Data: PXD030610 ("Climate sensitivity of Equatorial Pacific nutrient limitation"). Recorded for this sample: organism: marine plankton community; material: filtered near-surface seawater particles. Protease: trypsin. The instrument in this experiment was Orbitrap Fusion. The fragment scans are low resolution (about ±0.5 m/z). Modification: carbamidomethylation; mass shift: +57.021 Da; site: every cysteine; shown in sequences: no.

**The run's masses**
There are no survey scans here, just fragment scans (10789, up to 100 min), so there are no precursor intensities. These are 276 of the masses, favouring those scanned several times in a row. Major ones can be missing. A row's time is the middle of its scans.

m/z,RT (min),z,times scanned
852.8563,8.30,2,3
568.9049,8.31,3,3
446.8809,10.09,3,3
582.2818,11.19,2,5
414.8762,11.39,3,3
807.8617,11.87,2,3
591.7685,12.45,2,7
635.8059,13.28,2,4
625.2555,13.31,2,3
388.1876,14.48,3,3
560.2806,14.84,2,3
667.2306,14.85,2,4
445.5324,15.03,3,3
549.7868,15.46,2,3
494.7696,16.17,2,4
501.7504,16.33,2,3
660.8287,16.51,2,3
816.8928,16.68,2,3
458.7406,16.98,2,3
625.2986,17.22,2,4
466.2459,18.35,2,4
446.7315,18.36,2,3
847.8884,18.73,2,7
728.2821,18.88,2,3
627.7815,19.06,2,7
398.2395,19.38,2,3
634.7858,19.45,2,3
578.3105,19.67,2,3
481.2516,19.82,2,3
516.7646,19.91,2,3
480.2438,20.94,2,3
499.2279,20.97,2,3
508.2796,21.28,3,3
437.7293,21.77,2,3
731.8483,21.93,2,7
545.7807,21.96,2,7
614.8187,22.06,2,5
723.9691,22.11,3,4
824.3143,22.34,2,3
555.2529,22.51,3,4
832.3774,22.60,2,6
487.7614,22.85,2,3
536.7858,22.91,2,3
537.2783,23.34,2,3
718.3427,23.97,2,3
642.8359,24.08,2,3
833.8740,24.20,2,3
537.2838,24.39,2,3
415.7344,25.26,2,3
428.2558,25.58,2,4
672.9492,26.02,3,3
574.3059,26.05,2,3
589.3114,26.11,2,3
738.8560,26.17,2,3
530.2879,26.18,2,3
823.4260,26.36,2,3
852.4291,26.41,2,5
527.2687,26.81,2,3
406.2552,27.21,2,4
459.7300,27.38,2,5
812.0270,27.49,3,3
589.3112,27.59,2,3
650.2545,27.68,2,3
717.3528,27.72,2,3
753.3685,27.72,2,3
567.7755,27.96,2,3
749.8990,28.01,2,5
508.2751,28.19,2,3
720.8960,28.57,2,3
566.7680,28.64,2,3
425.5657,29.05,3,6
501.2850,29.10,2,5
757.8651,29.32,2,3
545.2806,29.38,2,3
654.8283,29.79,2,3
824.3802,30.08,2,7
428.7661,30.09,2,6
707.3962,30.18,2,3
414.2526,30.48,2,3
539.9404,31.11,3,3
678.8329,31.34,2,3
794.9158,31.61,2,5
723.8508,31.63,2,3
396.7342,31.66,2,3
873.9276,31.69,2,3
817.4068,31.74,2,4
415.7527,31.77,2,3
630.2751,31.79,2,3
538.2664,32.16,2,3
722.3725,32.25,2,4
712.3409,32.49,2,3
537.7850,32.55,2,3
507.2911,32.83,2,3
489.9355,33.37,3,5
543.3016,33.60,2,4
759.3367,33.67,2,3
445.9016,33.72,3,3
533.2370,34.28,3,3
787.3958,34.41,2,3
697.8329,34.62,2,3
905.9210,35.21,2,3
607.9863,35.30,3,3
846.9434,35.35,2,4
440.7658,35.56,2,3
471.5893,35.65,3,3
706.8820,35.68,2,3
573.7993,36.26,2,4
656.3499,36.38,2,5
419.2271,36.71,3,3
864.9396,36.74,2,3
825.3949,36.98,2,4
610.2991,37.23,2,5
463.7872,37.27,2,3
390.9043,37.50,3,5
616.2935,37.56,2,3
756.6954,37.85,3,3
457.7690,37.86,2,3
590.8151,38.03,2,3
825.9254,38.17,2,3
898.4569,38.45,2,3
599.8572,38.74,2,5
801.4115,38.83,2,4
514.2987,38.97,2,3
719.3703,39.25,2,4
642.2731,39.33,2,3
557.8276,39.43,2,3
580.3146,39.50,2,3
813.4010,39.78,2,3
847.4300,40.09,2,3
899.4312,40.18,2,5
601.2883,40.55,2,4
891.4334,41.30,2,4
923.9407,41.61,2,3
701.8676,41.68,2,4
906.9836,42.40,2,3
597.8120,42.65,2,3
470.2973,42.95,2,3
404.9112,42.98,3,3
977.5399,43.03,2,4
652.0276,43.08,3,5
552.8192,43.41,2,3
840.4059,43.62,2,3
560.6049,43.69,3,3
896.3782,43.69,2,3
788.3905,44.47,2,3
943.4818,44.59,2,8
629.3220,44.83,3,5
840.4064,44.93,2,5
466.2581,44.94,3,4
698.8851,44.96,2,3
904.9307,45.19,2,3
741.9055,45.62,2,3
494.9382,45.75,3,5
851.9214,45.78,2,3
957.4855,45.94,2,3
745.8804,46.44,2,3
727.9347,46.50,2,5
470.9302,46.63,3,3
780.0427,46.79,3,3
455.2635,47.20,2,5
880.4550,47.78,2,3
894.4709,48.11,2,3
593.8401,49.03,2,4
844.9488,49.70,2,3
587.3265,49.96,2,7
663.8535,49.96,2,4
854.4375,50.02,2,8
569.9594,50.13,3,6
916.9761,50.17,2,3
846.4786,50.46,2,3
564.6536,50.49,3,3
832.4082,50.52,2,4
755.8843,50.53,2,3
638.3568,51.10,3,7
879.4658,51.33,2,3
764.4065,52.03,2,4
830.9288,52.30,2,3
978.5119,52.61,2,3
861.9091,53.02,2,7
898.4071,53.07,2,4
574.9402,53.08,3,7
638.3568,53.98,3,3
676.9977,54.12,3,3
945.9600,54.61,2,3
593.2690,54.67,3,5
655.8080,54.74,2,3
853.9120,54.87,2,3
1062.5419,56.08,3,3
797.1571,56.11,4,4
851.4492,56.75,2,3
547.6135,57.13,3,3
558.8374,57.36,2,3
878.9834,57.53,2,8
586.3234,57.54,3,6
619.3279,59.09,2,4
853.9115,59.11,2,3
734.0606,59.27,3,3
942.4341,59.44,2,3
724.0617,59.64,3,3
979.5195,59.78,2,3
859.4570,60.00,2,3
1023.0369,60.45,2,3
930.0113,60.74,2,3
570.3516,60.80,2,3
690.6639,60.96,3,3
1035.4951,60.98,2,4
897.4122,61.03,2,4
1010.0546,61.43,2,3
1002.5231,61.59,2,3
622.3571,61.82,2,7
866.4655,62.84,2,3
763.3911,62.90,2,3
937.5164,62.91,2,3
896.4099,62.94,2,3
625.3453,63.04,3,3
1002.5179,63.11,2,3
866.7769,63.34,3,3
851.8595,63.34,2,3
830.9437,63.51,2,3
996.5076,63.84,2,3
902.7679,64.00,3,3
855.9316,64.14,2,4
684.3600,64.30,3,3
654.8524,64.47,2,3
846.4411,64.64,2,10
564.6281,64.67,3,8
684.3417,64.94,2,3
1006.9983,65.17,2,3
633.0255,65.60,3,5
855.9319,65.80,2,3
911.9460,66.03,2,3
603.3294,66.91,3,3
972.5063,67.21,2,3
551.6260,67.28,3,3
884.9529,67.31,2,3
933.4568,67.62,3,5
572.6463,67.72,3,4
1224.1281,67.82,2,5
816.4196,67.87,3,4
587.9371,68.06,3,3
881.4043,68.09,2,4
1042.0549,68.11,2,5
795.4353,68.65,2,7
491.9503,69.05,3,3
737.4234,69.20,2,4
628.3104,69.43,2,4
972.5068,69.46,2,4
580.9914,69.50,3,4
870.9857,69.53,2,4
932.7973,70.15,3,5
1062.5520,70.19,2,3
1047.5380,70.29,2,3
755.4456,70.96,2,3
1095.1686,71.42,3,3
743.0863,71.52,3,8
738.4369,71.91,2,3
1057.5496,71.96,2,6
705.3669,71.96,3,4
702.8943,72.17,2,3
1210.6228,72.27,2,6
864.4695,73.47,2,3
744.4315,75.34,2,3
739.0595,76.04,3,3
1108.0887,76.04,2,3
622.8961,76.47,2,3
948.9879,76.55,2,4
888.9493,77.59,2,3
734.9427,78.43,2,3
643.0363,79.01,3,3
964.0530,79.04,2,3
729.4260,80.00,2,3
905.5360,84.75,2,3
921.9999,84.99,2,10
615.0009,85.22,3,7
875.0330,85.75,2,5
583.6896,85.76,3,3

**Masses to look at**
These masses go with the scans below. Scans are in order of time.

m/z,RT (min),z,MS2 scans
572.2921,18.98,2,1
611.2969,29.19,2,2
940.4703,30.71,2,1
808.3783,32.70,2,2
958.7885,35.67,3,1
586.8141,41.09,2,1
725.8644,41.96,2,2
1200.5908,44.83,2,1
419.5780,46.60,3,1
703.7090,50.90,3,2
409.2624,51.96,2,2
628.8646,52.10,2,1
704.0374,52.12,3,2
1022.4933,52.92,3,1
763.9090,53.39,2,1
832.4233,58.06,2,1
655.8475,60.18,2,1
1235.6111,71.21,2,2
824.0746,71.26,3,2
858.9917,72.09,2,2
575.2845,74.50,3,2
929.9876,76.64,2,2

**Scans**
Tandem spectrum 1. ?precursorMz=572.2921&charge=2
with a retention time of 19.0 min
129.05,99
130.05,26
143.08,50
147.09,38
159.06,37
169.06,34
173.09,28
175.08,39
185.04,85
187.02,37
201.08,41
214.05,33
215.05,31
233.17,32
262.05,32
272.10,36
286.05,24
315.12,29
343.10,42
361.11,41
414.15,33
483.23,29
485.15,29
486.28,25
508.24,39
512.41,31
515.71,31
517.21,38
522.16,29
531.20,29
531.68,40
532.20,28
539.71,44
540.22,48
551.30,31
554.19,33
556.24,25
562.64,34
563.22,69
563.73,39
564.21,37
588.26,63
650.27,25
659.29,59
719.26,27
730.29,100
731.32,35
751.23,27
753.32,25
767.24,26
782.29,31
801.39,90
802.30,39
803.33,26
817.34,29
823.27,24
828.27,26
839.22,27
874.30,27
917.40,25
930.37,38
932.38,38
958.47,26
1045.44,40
Putative peptide: EAAAAAAAAAAER [confident, 99%]
Peak assignments:
175.08 → y1
517.21 → y5
588.26 → y6
659.29 → y7
730.29 → y8
801.39 → y9
201.08 → b2
272.10 → b3
343.10 → b4
414.15 → b5
485.15 → b6
556.24 → b7
751.23 → b10-H2O
173.09 → a2
315.12 → a4
563.22 → p-H2O^2+
731.32 → y8 iso1
802.30 → y9 iso1

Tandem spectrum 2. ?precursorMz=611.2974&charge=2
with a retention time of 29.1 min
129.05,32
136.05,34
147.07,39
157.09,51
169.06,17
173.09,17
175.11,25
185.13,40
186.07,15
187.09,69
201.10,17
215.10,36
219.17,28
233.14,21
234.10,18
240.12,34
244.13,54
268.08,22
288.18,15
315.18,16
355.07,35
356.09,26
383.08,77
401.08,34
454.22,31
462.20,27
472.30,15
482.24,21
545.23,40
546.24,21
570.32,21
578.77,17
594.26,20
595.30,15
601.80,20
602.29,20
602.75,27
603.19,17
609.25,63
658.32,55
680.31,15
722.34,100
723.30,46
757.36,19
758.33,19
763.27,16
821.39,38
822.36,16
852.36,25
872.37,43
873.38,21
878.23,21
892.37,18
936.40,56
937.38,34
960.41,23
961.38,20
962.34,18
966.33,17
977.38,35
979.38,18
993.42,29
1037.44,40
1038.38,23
Putative peptide: EGVDVIM(ox)M(ox)APK [confident, 99%]
Peak assignments:
147.07 → y1
244.13 → y2
315.18 → y3
462.20 → y4
609.25 → y5
722.34 → y6
821.39 → y7
936.40 → y8
187.09 → b2
401.08 → b4
129.05 → y1-H2O
169.06 → b2-H2O
268.08 → b3-H2O
383.08 → b4-H2O
482.24 → b5-H2O
960.41 → b9-H2O
602.29 → p-H2O^2+
723.30 → y6 iso1
822.36 → y7 iso1
937.38 → y8 iso1

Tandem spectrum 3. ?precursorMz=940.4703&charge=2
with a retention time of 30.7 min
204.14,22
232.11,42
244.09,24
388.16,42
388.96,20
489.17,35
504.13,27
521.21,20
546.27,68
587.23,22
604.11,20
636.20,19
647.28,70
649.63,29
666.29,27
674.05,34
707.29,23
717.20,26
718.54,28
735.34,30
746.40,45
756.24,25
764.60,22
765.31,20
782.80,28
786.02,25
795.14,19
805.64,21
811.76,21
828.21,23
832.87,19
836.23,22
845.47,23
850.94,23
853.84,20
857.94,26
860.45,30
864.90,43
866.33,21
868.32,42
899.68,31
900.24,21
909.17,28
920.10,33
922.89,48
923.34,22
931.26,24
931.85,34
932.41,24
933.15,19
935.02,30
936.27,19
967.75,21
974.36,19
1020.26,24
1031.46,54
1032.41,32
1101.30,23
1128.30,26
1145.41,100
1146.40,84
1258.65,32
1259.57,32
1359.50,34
Putative peptide: VGSYNTLNGNNVTGTGVGR [confident, 99%]
Peak assignments:
232.11 → y2
388.16 → y4
489.17 → y5
546.27 → y6
647.28 → y7
746.40 → y8
860.45 → y9
974.36 → y10
1031.46 → y11
1145.41 → y12
1258.65 → y13
1359.50 → y14
244.09 → b3
521.21 → b5
735.34 → b7
504.13 → b5-NH3
707.29 → a7
931.26 → p-H2O^2+
1032.41 → y11 iso1
1146.40 → y12 iso1

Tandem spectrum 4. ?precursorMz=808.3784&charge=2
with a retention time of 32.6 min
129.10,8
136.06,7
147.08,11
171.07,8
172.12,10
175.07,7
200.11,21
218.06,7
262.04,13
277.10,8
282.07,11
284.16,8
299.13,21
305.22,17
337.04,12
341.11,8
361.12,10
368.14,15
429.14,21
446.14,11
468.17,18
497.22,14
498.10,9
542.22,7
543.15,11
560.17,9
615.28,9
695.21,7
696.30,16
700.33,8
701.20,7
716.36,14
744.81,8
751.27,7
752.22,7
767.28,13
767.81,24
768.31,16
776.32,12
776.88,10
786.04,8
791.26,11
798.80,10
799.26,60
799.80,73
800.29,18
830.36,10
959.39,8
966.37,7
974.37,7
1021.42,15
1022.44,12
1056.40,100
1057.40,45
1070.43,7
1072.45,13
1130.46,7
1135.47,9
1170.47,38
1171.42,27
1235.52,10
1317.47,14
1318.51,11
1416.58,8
Putative peptide: QAVM(ox)NPENTFYSAK [confident, 99%]
Peak assignments:
147.08 → y1
218.06 → y2
305.22 → y3
468.17 → y4
615.28 → y5
716.36 → y6
830.36 → y7
959.39 → y8
1056.40 → y9
1170.47 → y10
1317.47 → y11
1416.58 → y12
744.81 → y13^2+
299.13 → b3
446.14 → b4
560.17 → b5
129.10 → y1-H2O
282.07 → b3-NH3
429.14 → b4-NH3
542.22 → b5-H2O
543.15 → b5-NH3
768.31 → b7-H2O
1130.46 → b10-H2O
172.12 → a2
200.11 → b2 or y2-H2O
799.80 → p-H2O^2+
136.06 → immonium Y
1057.40 → y9 iso1
1171.42 → y10 iso1
1318.51 → y11 iso1

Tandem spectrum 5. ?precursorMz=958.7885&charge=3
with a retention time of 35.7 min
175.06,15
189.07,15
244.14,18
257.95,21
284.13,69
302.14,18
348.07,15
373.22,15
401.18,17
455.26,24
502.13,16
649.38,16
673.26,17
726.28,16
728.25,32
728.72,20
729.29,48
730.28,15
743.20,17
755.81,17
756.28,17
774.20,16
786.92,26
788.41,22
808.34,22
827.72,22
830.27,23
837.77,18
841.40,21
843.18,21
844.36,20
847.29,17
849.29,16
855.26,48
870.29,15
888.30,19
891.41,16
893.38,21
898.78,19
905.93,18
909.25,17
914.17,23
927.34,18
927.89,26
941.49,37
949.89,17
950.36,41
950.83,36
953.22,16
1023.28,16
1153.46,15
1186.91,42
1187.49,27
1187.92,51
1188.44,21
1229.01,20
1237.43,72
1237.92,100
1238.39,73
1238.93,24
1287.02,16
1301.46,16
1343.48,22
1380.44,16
Putative peptide: STLVTGDESGSGHQLTGDQYLGSEPNPK [probable, 90%]
Peak assignments:
244.14 → y2
455.26 → y4
728.25 → y7
841.40 → y8
1186.91 → y23^2+
1237.92 → y24^2+
1287.02 → y25^2+
189.07 → b2
302.14 → b3
401.18 → b4
502.13 → b5
284.13 → b3-H2O
373.22 → a4

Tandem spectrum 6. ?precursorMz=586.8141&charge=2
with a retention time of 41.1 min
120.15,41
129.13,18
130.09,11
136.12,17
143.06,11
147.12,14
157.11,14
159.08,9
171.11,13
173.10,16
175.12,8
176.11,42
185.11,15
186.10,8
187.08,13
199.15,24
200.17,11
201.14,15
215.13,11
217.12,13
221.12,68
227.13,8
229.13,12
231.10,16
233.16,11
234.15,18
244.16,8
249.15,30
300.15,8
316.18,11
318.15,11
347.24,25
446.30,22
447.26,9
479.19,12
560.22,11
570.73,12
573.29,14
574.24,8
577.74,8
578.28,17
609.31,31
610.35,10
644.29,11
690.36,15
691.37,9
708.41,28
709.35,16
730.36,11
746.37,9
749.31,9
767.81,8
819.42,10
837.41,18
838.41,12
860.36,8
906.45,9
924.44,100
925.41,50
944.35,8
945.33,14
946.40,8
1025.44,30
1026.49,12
Putative peptide: no peptide assigned

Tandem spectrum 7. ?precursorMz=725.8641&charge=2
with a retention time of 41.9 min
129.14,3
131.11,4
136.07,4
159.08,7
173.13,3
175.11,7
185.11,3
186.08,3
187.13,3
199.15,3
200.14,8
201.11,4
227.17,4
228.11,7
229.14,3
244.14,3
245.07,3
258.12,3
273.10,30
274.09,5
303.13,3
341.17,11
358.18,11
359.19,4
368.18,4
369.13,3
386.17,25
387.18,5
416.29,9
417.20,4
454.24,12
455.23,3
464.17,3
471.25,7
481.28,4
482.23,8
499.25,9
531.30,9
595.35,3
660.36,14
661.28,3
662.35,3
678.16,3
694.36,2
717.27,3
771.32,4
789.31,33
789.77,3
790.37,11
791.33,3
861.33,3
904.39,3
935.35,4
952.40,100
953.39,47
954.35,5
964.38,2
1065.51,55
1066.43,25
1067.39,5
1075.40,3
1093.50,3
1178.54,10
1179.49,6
Putative peptide: SANLLYEEDLQR [confident, 99%]
Peak assignments:
175.11 → y1
303.13 → y2
416.29 → y3
531.30 → y4
660.36 → y5
789.31 → y6
952.40 → y7
1065.51 → y8
1178.54 → y9
159.08 → b2
273.10 → b3
386.17 → b4
499.25 → b5
662.35 → b6
771.32 → y6-H2O
935.35 → y7-NH3
368.18 → b4-H2O
481.28 → b5-H2O
482.23 → b5-NH3
131.11 → a2
245.07 → a3
358.18 → a4
471.25 → a5
136.07 → immonium Y
387.18 → b4 iso1
661.28 → y5 iso1
953.39 → y7 iso1
1066.43 → y8 iso1
1179.49 → y9 iso1

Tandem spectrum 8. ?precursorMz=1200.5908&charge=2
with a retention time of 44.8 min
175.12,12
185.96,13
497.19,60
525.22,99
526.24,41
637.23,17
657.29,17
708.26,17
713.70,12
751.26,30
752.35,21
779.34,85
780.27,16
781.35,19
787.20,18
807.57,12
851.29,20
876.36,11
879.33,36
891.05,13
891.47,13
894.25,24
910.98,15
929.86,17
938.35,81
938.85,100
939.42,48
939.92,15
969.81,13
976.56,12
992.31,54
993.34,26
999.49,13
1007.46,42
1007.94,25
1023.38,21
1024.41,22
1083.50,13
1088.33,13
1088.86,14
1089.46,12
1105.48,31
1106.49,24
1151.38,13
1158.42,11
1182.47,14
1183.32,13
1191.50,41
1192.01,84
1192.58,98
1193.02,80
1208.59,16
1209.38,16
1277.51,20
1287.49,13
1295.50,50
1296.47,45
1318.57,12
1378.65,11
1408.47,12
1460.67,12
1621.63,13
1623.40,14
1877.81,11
Putative peptide: (pyro)-QLYHPEQLISGKEDAANNYAR [possible, 50%]; (pyro)-QLYHPEQIISGKEDAANNYAR [possible, 50%]
The sequence fits with Ile and with Leu.
Peak assignments, assuming the first:
175.12 → y1
637.23 → y5
708.26 → y6
779.34 → y7
894.25 → y8
1023.38 → y9
1151.38 → y10
1208.59 → y11
1295.50 → y12
1408.47 → y13
938.85 → y17^2+
1007.46 → y18^2+
525.22 → b4
751.26 → b6
879.33 → b7
992.31 → b8
1105.48 → b9
1192.58 → b10
1621.63 → b14
1877.81 → b17
876.36 → y8-H2O
1277.51 → y12-H2O
497.19 → a4
851.29 → a7
1088.33 → b9-NH3 or y19^2+
1191.50 → p-H2O^2+
526.24 → b4 iso1
780.27 → y7 iso1
993.34 → b8 iso1
1106.49 → b9 iso1
1296.47 → y12 iso1

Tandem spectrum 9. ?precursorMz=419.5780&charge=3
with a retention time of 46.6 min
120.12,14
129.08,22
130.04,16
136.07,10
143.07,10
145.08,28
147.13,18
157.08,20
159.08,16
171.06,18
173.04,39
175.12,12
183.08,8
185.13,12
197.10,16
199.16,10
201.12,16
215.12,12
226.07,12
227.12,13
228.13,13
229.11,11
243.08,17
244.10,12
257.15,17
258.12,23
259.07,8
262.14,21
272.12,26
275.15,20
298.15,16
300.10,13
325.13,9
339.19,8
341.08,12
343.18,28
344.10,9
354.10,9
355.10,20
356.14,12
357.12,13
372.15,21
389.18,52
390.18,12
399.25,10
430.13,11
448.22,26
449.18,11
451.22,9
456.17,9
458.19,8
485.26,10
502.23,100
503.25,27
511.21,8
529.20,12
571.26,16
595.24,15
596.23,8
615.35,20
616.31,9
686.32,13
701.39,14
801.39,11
Putative peptide: TAVAIDAIINQK [confident, 99%]
Peak assignments:
147.13 → y1
275.15 → y2
389.18 → y3
502.23 → y4
615.35 → y5
686.32 → y6
801.39 → y7
173.04 → b2
272.12 → b3
343.18 → b4
456.17 → b5
571.26 → b6
129.08 → y1-H2O
257.15 → y2-H2O
258.12 → y2-NH3
372.15 → y3-NH3
485.26 → y4-NH3
325.13 → b4-H2O
145.08 → a2
390.18 → y3 iso1
503.25 → y4 iso1
616.31 → y5 iso1

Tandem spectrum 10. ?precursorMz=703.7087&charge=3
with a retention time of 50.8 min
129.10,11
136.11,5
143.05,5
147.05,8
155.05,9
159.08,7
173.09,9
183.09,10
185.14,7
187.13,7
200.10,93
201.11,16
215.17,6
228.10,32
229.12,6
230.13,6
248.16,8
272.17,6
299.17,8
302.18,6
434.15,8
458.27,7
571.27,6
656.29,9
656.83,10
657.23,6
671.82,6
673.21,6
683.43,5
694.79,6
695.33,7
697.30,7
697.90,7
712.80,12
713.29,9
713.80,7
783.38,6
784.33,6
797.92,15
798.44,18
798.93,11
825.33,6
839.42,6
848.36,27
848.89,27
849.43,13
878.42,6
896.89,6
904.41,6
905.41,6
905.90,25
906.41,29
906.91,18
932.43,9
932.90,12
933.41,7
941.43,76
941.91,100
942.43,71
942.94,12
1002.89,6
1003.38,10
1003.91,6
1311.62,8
Putative peptide: NIADTGILPDRGPNQIWTK [confident, 99%]
Peak assignments:
147.05 → y1
248.16 → y2
434.15 → y3
1311.62 → y11
656.83 → y11^2+
712.80 → y12^2+
797.92 → y14^2+
848.36 → y15^2+
906.41 → y16^2+
941.91 → y17^2+
228.10 → b2
299.17 → b3
798.44 → b8
129.10 → y1-H2O
839.42 → y15-H2O^2+
932.43 → y17-H2O^2+
878.42 → b9-NH3
200.10 → a2
697.90 → p-H2O^3+
159.08 → immonium W

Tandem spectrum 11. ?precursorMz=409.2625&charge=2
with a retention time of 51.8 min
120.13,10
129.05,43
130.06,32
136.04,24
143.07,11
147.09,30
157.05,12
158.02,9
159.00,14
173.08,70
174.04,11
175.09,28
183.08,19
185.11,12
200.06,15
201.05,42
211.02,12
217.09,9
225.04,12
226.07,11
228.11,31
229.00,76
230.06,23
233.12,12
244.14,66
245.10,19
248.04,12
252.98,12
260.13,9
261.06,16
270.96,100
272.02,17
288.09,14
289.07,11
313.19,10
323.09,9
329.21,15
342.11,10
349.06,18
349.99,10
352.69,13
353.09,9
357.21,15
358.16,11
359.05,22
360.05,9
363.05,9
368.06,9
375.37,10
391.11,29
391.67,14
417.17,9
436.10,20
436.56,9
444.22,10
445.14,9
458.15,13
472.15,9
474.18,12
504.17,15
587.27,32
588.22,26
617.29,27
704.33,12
Putative peptide: unknown

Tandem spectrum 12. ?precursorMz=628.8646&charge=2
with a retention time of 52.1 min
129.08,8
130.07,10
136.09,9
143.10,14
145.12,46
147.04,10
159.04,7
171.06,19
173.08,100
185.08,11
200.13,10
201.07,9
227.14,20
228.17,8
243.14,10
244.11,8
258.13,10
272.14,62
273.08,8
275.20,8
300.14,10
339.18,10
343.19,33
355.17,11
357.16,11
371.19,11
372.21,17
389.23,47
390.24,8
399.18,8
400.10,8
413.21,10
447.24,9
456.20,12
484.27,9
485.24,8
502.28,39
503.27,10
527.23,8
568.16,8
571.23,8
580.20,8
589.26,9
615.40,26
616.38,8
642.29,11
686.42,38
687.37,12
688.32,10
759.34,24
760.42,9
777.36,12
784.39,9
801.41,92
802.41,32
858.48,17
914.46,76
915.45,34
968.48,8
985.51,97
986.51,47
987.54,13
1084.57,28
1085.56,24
Same neutral mass as scan 9, in a different charge state, but 6 min later. The peaks in common include scan 9's b6, y1, y2, y3, y4, y5, y6 and y7.
Putative peptide: TAVAIDAIINQK [confident, 99%]
Peak assignments:
147.04 → y1
275.20 → y2
389.23 → y3
502.28 → y4
615.40 → y5
686.42 → y6
801.41 → y7
914.46 → y8
985.51 → y9
1084.57 → y10
173.08 → b2
272.14 → b3
343.19 → b4
456.20 → b5
571.23 → b6
642.29 → b7
129.08 → y1-H2O
130.07 → y1-NH3
258.13 → y2-NH3
371.19 → y3-H2O
372.21 → y3-NH3
484.27 → y4-H2O
784.39 → y7-NH3
968.48 → y9-NH3
145.12 → a2
390.24 → y3 iso1
503.27 → y4 iso1
616.38 → y5 iso1
687.37 → y6 iso1
802.41 → y7 iso1
915.45 → y8 iso1
986.51 → y9 iso1
1085.56 → y10 iso1

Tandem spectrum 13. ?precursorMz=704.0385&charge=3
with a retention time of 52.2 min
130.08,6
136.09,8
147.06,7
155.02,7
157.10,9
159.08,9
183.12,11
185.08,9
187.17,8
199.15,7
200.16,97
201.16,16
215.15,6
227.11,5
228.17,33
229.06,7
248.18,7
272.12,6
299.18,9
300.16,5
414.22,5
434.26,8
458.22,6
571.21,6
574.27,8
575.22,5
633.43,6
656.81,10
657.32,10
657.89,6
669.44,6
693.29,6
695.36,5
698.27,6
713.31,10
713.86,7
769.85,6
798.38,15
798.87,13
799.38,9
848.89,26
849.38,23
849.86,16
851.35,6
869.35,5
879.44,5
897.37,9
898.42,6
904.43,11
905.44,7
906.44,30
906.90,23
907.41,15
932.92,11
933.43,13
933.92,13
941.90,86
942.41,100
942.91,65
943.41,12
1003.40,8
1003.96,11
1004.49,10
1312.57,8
Compared with scan 10, this peptide measures about 0.99 Da heavier. The peaks in common include that scan's b2, b3, y1, y2, y3, y11^2+, y16^2+ and y17^2+.
Putative peptide: NIADTGILPDRGPN(deam)QIWTK [possible, 60%]; NIADTGILPDRGPNQ(deam)IWTK [unlikely, 25%]; something unlisted [unlikely, 15%]
The site of the modification is ambiguous.
Peak assignments, assuming the first:
147.06 → y1
248.18 → y2
434.26 → y3
1312.57 → y11
656.81 → y11^2+
713.31 → y12^2+
769.85 → y13^2+
798.87 → y14^2+
848.89 → y15^2+
906.44 → y16^2+
942.41 → y17^2+
228.17 → b2
299.18 → b3
414.22 → b4
130.08 → y1-NH3
932.92 → y17-H2O^2+
200.16 → a2
698.27 → p-H2O^3+
159.08 → immonium W

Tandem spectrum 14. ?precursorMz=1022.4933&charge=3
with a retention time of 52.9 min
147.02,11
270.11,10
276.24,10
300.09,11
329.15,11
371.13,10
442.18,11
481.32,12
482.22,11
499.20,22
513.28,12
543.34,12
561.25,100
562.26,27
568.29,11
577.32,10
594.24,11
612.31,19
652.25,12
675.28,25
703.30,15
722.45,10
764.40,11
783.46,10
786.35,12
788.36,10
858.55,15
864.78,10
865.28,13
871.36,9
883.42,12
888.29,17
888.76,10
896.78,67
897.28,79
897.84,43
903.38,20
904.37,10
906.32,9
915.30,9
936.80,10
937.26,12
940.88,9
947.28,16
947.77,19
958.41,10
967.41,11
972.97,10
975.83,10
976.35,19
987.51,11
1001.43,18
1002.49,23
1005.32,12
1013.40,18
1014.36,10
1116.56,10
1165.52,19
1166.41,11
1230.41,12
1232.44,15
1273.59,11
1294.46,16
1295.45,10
Putative peptide: GLTQVLSTTTLGTPSDAQEM(ox)DDLNPSTEK [confident, 99%]
Peak assignments:
147.02 → y1
276.24 → y2
561.25 → y5
675.28 → y6
788.36 → y7
903.38 → y8
1165.52 → y10
1294.46 → y11
897.28 → y16^2+
947.28 → y17^2+
976.35 → y18^2+
499.20 → b5
612.31 → b6
1002.49 → b10
1273.59 → b13
1001.43 → y9-NH3
481.32 → b5-H2O
883.42 → b9-H2O
562.26 → y5 iso1
904.37 → y8 iso1
1166.41 → y10 iso1
1295.45 → y11 iso1

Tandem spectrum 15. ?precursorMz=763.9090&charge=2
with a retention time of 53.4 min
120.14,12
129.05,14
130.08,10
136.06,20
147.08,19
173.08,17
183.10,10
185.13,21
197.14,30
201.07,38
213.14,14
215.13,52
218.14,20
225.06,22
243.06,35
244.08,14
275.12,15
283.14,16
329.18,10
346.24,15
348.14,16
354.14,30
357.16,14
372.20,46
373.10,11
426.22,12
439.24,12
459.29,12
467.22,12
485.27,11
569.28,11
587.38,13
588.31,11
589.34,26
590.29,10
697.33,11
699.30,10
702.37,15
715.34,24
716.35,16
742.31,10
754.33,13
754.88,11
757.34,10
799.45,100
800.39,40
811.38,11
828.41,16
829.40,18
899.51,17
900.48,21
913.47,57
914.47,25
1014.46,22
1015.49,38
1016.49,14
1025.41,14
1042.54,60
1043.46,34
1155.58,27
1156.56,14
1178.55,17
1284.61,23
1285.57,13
Putative peptide: EIEIENPISNLGAK [confident, 99%]
Peak assignments:
147.08 → y1
218.14 → y2
275.12 → y3
589.34 → y6
702.37 → y7
799.45 → y8
913.47 → y9
1042.54 → y10
1155.58 → y11
1284.61 → y12
243.06 → b2
372.20 → b3
485.27 → b4
1025.41 → b9
129.05 → y1-H2O
201.07 → y2-NH3
225.06 → b2-H2O
354.14 → b3-H2O
467.22 → b4-H2O
215.13 → a2
754.88 → p-H2O^2+
373.10 → b3 iso1
590.29 → y6 iso1
800.39 → y8 iso1
914.47 → y9 iso1
1043.46 → y10 iso1
1156.56 → y11 iso1
1285.57 → y12 iso1

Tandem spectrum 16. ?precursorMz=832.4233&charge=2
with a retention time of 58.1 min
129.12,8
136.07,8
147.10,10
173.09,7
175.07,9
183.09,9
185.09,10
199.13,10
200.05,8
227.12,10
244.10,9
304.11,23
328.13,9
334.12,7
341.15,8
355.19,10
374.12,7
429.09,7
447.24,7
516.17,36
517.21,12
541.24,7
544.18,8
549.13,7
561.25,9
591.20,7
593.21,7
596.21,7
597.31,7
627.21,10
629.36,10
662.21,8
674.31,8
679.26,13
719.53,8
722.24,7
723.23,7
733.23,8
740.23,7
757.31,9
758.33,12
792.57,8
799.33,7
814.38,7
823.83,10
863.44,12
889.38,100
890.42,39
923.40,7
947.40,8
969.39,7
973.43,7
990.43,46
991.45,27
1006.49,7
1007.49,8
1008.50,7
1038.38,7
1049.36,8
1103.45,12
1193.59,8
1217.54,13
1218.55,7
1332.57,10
Putative peptide: IAFDNLTPLYPDER [confident, 99%]
Peak assignments:
175.07 → y1
516.17 → y4
679.26 → y5
889.38 → y7
990.43 → y8
1103.45 → y9
1217.54 → y10
1332.57 → y11
740.23 → y12^2+
185.09 → b2
447.24 → b4
561.25 → b5
674.31 → b6
662.21 → y5-NH3
973.43 → y8-NH3
429.09 → b4-H2O
544.18 → b5-NH3
757.31 → b7-H2O
758.33 → b7-NH3
304.11 → y2 or a3
136.07 → immonium Y
517.21 → y4 iso1
890.42 → y7 iso1
991.45 → y8 iso1
1218.55 → y10 iso1

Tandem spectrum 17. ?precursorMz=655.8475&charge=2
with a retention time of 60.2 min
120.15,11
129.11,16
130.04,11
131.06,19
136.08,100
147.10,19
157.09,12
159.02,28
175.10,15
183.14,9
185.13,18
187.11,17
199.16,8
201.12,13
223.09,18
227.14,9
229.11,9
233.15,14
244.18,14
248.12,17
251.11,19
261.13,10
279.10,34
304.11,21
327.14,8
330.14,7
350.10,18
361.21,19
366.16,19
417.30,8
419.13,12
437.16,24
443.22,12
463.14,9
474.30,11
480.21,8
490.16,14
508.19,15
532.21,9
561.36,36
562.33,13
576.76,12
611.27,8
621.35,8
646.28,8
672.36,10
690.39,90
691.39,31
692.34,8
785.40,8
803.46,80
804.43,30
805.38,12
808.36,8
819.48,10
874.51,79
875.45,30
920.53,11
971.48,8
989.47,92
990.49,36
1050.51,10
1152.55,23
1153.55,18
Putative peptide: ASYDAIESLLTK [confident, 99%]
Peak assignments:
147.10 → y1
248.12 → y2
361.21 → y3
474.30 → y4
561.36 → y5
690.39 → y6
803.46 → y7
874.51 → y8
989.47 → y9
1152.55 → y10
576.76 → y10^2+
159.02 → b2
437.16 → b4
508.19 → b5
621.35 → b6
129.11 → y1-H2O
672.36 → y6-H2O
785.40 → y7-H2O
971.48 → y9-H2O
611.27 → y11-H2O^2+
304.11 → b3-H2O
419.13 → b4-H2O
490.16 → b5-H2O
131.06 → a2
480.21 → a5
136.08 → immonium Y
562.33 → y5 iso1
691.39 → y6 iso1
804.43 → y7 iso1
875.45 → y8 iso1
990.49 → y9 iso1
1153.55 → y10 iso1

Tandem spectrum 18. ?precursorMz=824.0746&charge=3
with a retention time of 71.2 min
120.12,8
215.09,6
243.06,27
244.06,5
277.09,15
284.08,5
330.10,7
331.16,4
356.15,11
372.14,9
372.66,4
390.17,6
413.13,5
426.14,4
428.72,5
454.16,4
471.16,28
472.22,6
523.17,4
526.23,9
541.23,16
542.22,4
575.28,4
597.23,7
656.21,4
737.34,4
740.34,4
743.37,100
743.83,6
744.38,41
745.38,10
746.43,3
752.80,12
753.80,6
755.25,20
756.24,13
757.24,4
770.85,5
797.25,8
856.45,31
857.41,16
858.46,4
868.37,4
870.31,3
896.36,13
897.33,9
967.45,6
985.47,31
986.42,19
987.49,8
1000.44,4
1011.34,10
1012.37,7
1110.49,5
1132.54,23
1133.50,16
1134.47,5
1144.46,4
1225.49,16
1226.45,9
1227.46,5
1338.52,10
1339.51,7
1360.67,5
Putative peptide: NQIDPGDGVDVDLFELPADELAK [confident, 99%]
Peak assignments:
575.28 → y5
743.37 → y7
372.14 → y7^2+
856.45 → y8
428.72 → y8^2+
985.47 → y9
1132.54 → y10
1360.67 → y12
1000.44 → y19^2+
243.06 → b2
356.15 → b3
471.16 → b4
740.34 → b7
797.25 → b8
896.36 → b9
1011.34 → b10
1110.49 → b11
1225.49 → b12
1338.52 → b13
967.45 → y9-H2O
454.16 → b4-NH3
215.09 → a2
597.23 → a6
868.37 → a9
120.12 → immonium F
472.22 → b4 iso1
857.41 → y8 iso1
897.33 → b9 iso1
986.42 → y9 iso1
1012.37 → b10 iso1
1133.50 → y10 iso1
1226.45 → b12 iso1
1339.51 → b13 iso1

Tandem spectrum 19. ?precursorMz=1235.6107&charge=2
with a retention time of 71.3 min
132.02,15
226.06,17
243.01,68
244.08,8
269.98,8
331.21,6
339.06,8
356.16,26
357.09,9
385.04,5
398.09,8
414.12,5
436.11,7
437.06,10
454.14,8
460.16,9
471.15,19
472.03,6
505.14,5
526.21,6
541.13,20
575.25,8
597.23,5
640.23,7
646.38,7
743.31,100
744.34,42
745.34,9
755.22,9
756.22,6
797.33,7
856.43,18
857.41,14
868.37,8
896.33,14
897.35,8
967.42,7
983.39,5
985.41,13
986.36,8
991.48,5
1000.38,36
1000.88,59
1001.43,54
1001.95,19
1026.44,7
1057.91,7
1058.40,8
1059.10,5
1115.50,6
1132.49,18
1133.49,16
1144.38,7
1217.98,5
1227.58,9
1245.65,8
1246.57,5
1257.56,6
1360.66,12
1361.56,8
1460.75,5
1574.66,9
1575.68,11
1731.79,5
The same neutral mass as scan 18, at another charge and at about the same time. The peaks in common include that scan's b9, y5, y7, y8, y9, y10, y12 and y19^2+.
Putative peptide: NQIDPGDGVDVDLFELPADELAK [confident, 99%]
Peak assignments:
331.21 → y3
460.16 → y4
575.25 → y5
646.38 → y6
743.31 → y7
856.43 → y8
985.41 → y9
1132.49 → y10
1245.65 → y11
1360.66 → y12
1574.66 → y14
1000.88 → y19^2+
1058.40 → y20^2+
243.01 → b2
356.16 → b3
471.15 → b4
797.33 → b8
896.33 → b9
967.42 → y9-H2O
1115.50 → y10-NH3
1227.58 → y11-H2O
991.48 → y19-H2O^2+
226.06 → b2-NH3
339.06 → b3-NH3
454.14 → b4-NH3
597.23 → a6
868.37 → a9
983.39 → a10
472.03 → b4 iso1
744.34 → y7 iso1
897.35 → b9 iso1
986.36 → y9 iso1
1133.49 → y10 iso1
1246.57 → y11 iso1
1361.56 → y12 iso1

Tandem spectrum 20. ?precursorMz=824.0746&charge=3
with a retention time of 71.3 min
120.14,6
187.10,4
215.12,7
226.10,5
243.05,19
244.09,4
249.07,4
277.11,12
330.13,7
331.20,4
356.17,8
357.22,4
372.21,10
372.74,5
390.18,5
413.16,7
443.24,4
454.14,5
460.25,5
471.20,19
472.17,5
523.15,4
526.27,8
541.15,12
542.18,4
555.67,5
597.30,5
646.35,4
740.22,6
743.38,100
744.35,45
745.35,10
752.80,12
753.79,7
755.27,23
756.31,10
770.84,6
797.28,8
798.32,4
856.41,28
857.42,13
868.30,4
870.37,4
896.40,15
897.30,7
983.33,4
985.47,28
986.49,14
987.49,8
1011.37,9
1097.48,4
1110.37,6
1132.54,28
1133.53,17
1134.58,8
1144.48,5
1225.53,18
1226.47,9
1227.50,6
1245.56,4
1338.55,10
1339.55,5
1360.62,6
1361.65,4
The same precursor as scan 18 and at about the same time. Recurring here: scan 18's b12, b13, y7, y7^2+, y8, y9, y10 and y12.
Putative peptide: NQIDPGDGVDVDLFELPADELAK [confident, 99%]
Peak assignments:
460.25 → y4
646.35 → y6
743.38 → y7
372.21 → y7^2+
856.41 → y8
985.47 → y9
1132.54 → y10
1245.56 → y11
1360.62 → y12
243.05 → b2
356.17 → b3
471.20 → b4
740.22 → b7
797.28 → b8
896.40 → b9
1011.37 → b10
1110.37 → b11
555.67 → b11^2+
1225.53 → b12
1338.55 → b13
226.10 → b2-NH3
454.14 → b4-NH3
215.12 → a2
120.14 → immonium F
472.17 → b4 iso1
744.35 → y7 iso1
798.32 → b8 iso1
857.42 → y8 iso1
897.30 → b9 iso1
986.49 → y9 iso1
1133.53 → y10 iso1
1226.47 → b12 iso1
1339.55 → b13 iso1
1361.65 → y12 iso1

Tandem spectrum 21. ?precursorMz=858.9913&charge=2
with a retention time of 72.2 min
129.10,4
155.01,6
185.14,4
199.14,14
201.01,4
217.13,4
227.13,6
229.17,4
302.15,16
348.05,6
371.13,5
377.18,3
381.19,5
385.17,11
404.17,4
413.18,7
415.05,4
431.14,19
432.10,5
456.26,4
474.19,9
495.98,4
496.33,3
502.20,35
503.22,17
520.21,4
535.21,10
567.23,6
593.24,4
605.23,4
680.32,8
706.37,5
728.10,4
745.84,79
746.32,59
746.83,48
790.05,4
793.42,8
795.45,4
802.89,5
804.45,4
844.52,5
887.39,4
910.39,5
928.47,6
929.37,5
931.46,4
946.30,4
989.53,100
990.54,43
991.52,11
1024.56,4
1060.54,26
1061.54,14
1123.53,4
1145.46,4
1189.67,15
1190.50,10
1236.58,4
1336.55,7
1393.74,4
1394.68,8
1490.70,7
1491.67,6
Putative peptide: LIPGFEAPVLLAYSAR [confident, 99%]
Peak assignments:
496.33 → y4
567.23 → y5
680.32 → y6
793.42 → y7
989.53 → y9
1060.54 → y10
1189.67 → y11
1336.55 → y12
1393.74 → y13
1490.70 → y14
745.84 → y14^2+
227.13 → b2
381.19 → b4
229.17 → y2-NH3
199.14 → a2
990.54 → y9 iso1
1061.54 → y10 iso1
1190.50 → y11 iso1
1491.67 → y14 iso1

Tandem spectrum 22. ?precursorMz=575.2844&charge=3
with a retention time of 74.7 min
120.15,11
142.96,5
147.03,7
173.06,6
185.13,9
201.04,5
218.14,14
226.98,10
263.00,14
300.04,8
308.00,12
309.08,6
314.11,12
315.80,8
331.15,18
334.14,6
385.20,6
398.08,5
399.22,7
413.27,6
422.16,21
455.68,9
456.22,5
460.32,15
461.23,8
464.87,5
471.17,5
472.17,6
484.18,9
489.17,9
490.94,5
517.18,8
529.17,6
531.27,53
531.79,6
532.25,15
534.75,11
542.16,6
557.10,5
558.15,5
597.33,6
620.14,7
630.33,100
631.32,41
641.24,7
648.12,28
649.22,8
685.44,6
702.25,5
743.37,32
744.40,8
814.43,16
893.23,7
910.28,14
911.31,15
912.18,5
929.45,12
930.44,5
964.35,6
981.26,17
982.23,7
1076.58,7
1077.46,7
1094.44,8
Putative peptide: EATAAADIAIEHADPTK [probable, 90%]
Peak assignments:
147.03 → y1
460.32 → y4
531.27 → y5
201.04 → b2
630.33 → b7
743.37 → b8
814.43 → b9
597.33 → b12^2+
1076.58 → y10-H2O
631.32 → b7 iso1
744.40 → b8 iso1

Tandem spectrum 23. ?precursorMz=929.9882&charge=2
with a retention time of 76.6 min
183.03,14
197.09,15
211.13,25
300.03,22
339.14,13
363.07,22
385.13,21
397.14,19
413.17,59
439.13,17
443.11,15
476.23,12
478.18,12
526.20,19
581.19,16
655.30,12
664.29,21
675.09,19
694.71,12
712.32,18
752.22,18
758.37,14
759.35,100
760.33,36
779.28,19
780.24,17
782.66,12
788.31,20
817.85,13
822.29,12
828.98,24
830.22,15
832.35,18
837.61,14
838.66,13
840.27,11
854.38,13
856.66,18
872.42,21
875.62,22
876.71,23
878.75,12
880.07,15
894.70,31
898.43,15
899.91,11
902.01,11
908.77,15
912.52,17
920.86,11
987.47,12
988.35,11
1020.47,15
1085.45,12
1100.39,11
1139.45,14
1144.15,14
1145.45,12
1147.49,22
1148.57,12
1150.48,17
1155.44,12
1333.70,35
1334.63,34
Putative peptide: SDPLIDAQFLPWLESK [confident, 99%]
Peak assignments:
363.07 → y3
476.23 → y4
759.35 → y6
872.42 → y7
1147.49 → y9
1333.70 → y11
828.98 → y14^2+
300.03 → b3
413.17 → b4
526.20 → b5
712.32 → b7
840.27 → b8
987.47 → b9
1100.39 → b10
854.38 → y7-H2O
822.29 → b8-H2O
385.13 → a4
920.86 → p-H2O^2+
760.33 → y6 iso1
1148.57 → y9 iso1
1334.63 → y11 iso1

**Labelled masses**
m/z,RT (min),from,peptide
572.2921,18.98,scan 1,EAAAAAAAAAAER
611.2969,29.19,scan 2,EGVDVIM(ox)M(ox)APK
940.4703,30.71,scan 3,VGSYNTLNGNNVTGTGVGR
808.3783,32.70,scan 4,QAVM(ox)NPENTFYSAK
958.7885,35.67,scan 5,STLVTGDESGSGHQLTGDQYLGSEPNPK
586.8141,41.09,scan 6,no label
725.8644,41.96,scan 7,SANLLYEEDLQR
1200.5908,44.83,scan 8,(pyro)-QLYHPEQLISGKEDAANNYAR (I or L uncertain)
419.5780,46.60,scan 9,TAVAIDAIINQK
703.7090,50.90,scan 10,NIADTGILPDRGPNQIWTK
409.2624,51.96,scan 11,no label
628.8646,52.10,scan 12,TAVAIDAIINQK
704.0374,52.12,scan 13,NIADTGILPDRGPN(deam)QIWTK (uncertain)
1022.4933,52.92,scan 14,GLTQVLSTTTLGTPSDAQEM(ox)DDLNPSTEK
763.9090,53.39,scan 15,EIEIENPISNLGAK
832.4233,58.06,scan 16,IAFDNLTPLYPDER
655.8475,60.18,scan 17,ASYDAIESLLTK
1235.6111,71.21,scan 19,NQIDPGDGVDVDLFELPADELAK
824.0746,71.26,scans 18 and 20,NQIDPGDGVDVDLFELPADELAK
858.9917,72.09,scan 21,LIPGFEAPVLLAYSAR
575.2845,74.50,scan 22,EATAAADIAIEHADPTK
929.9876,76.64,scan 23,SDPLIDAQFLPWLESK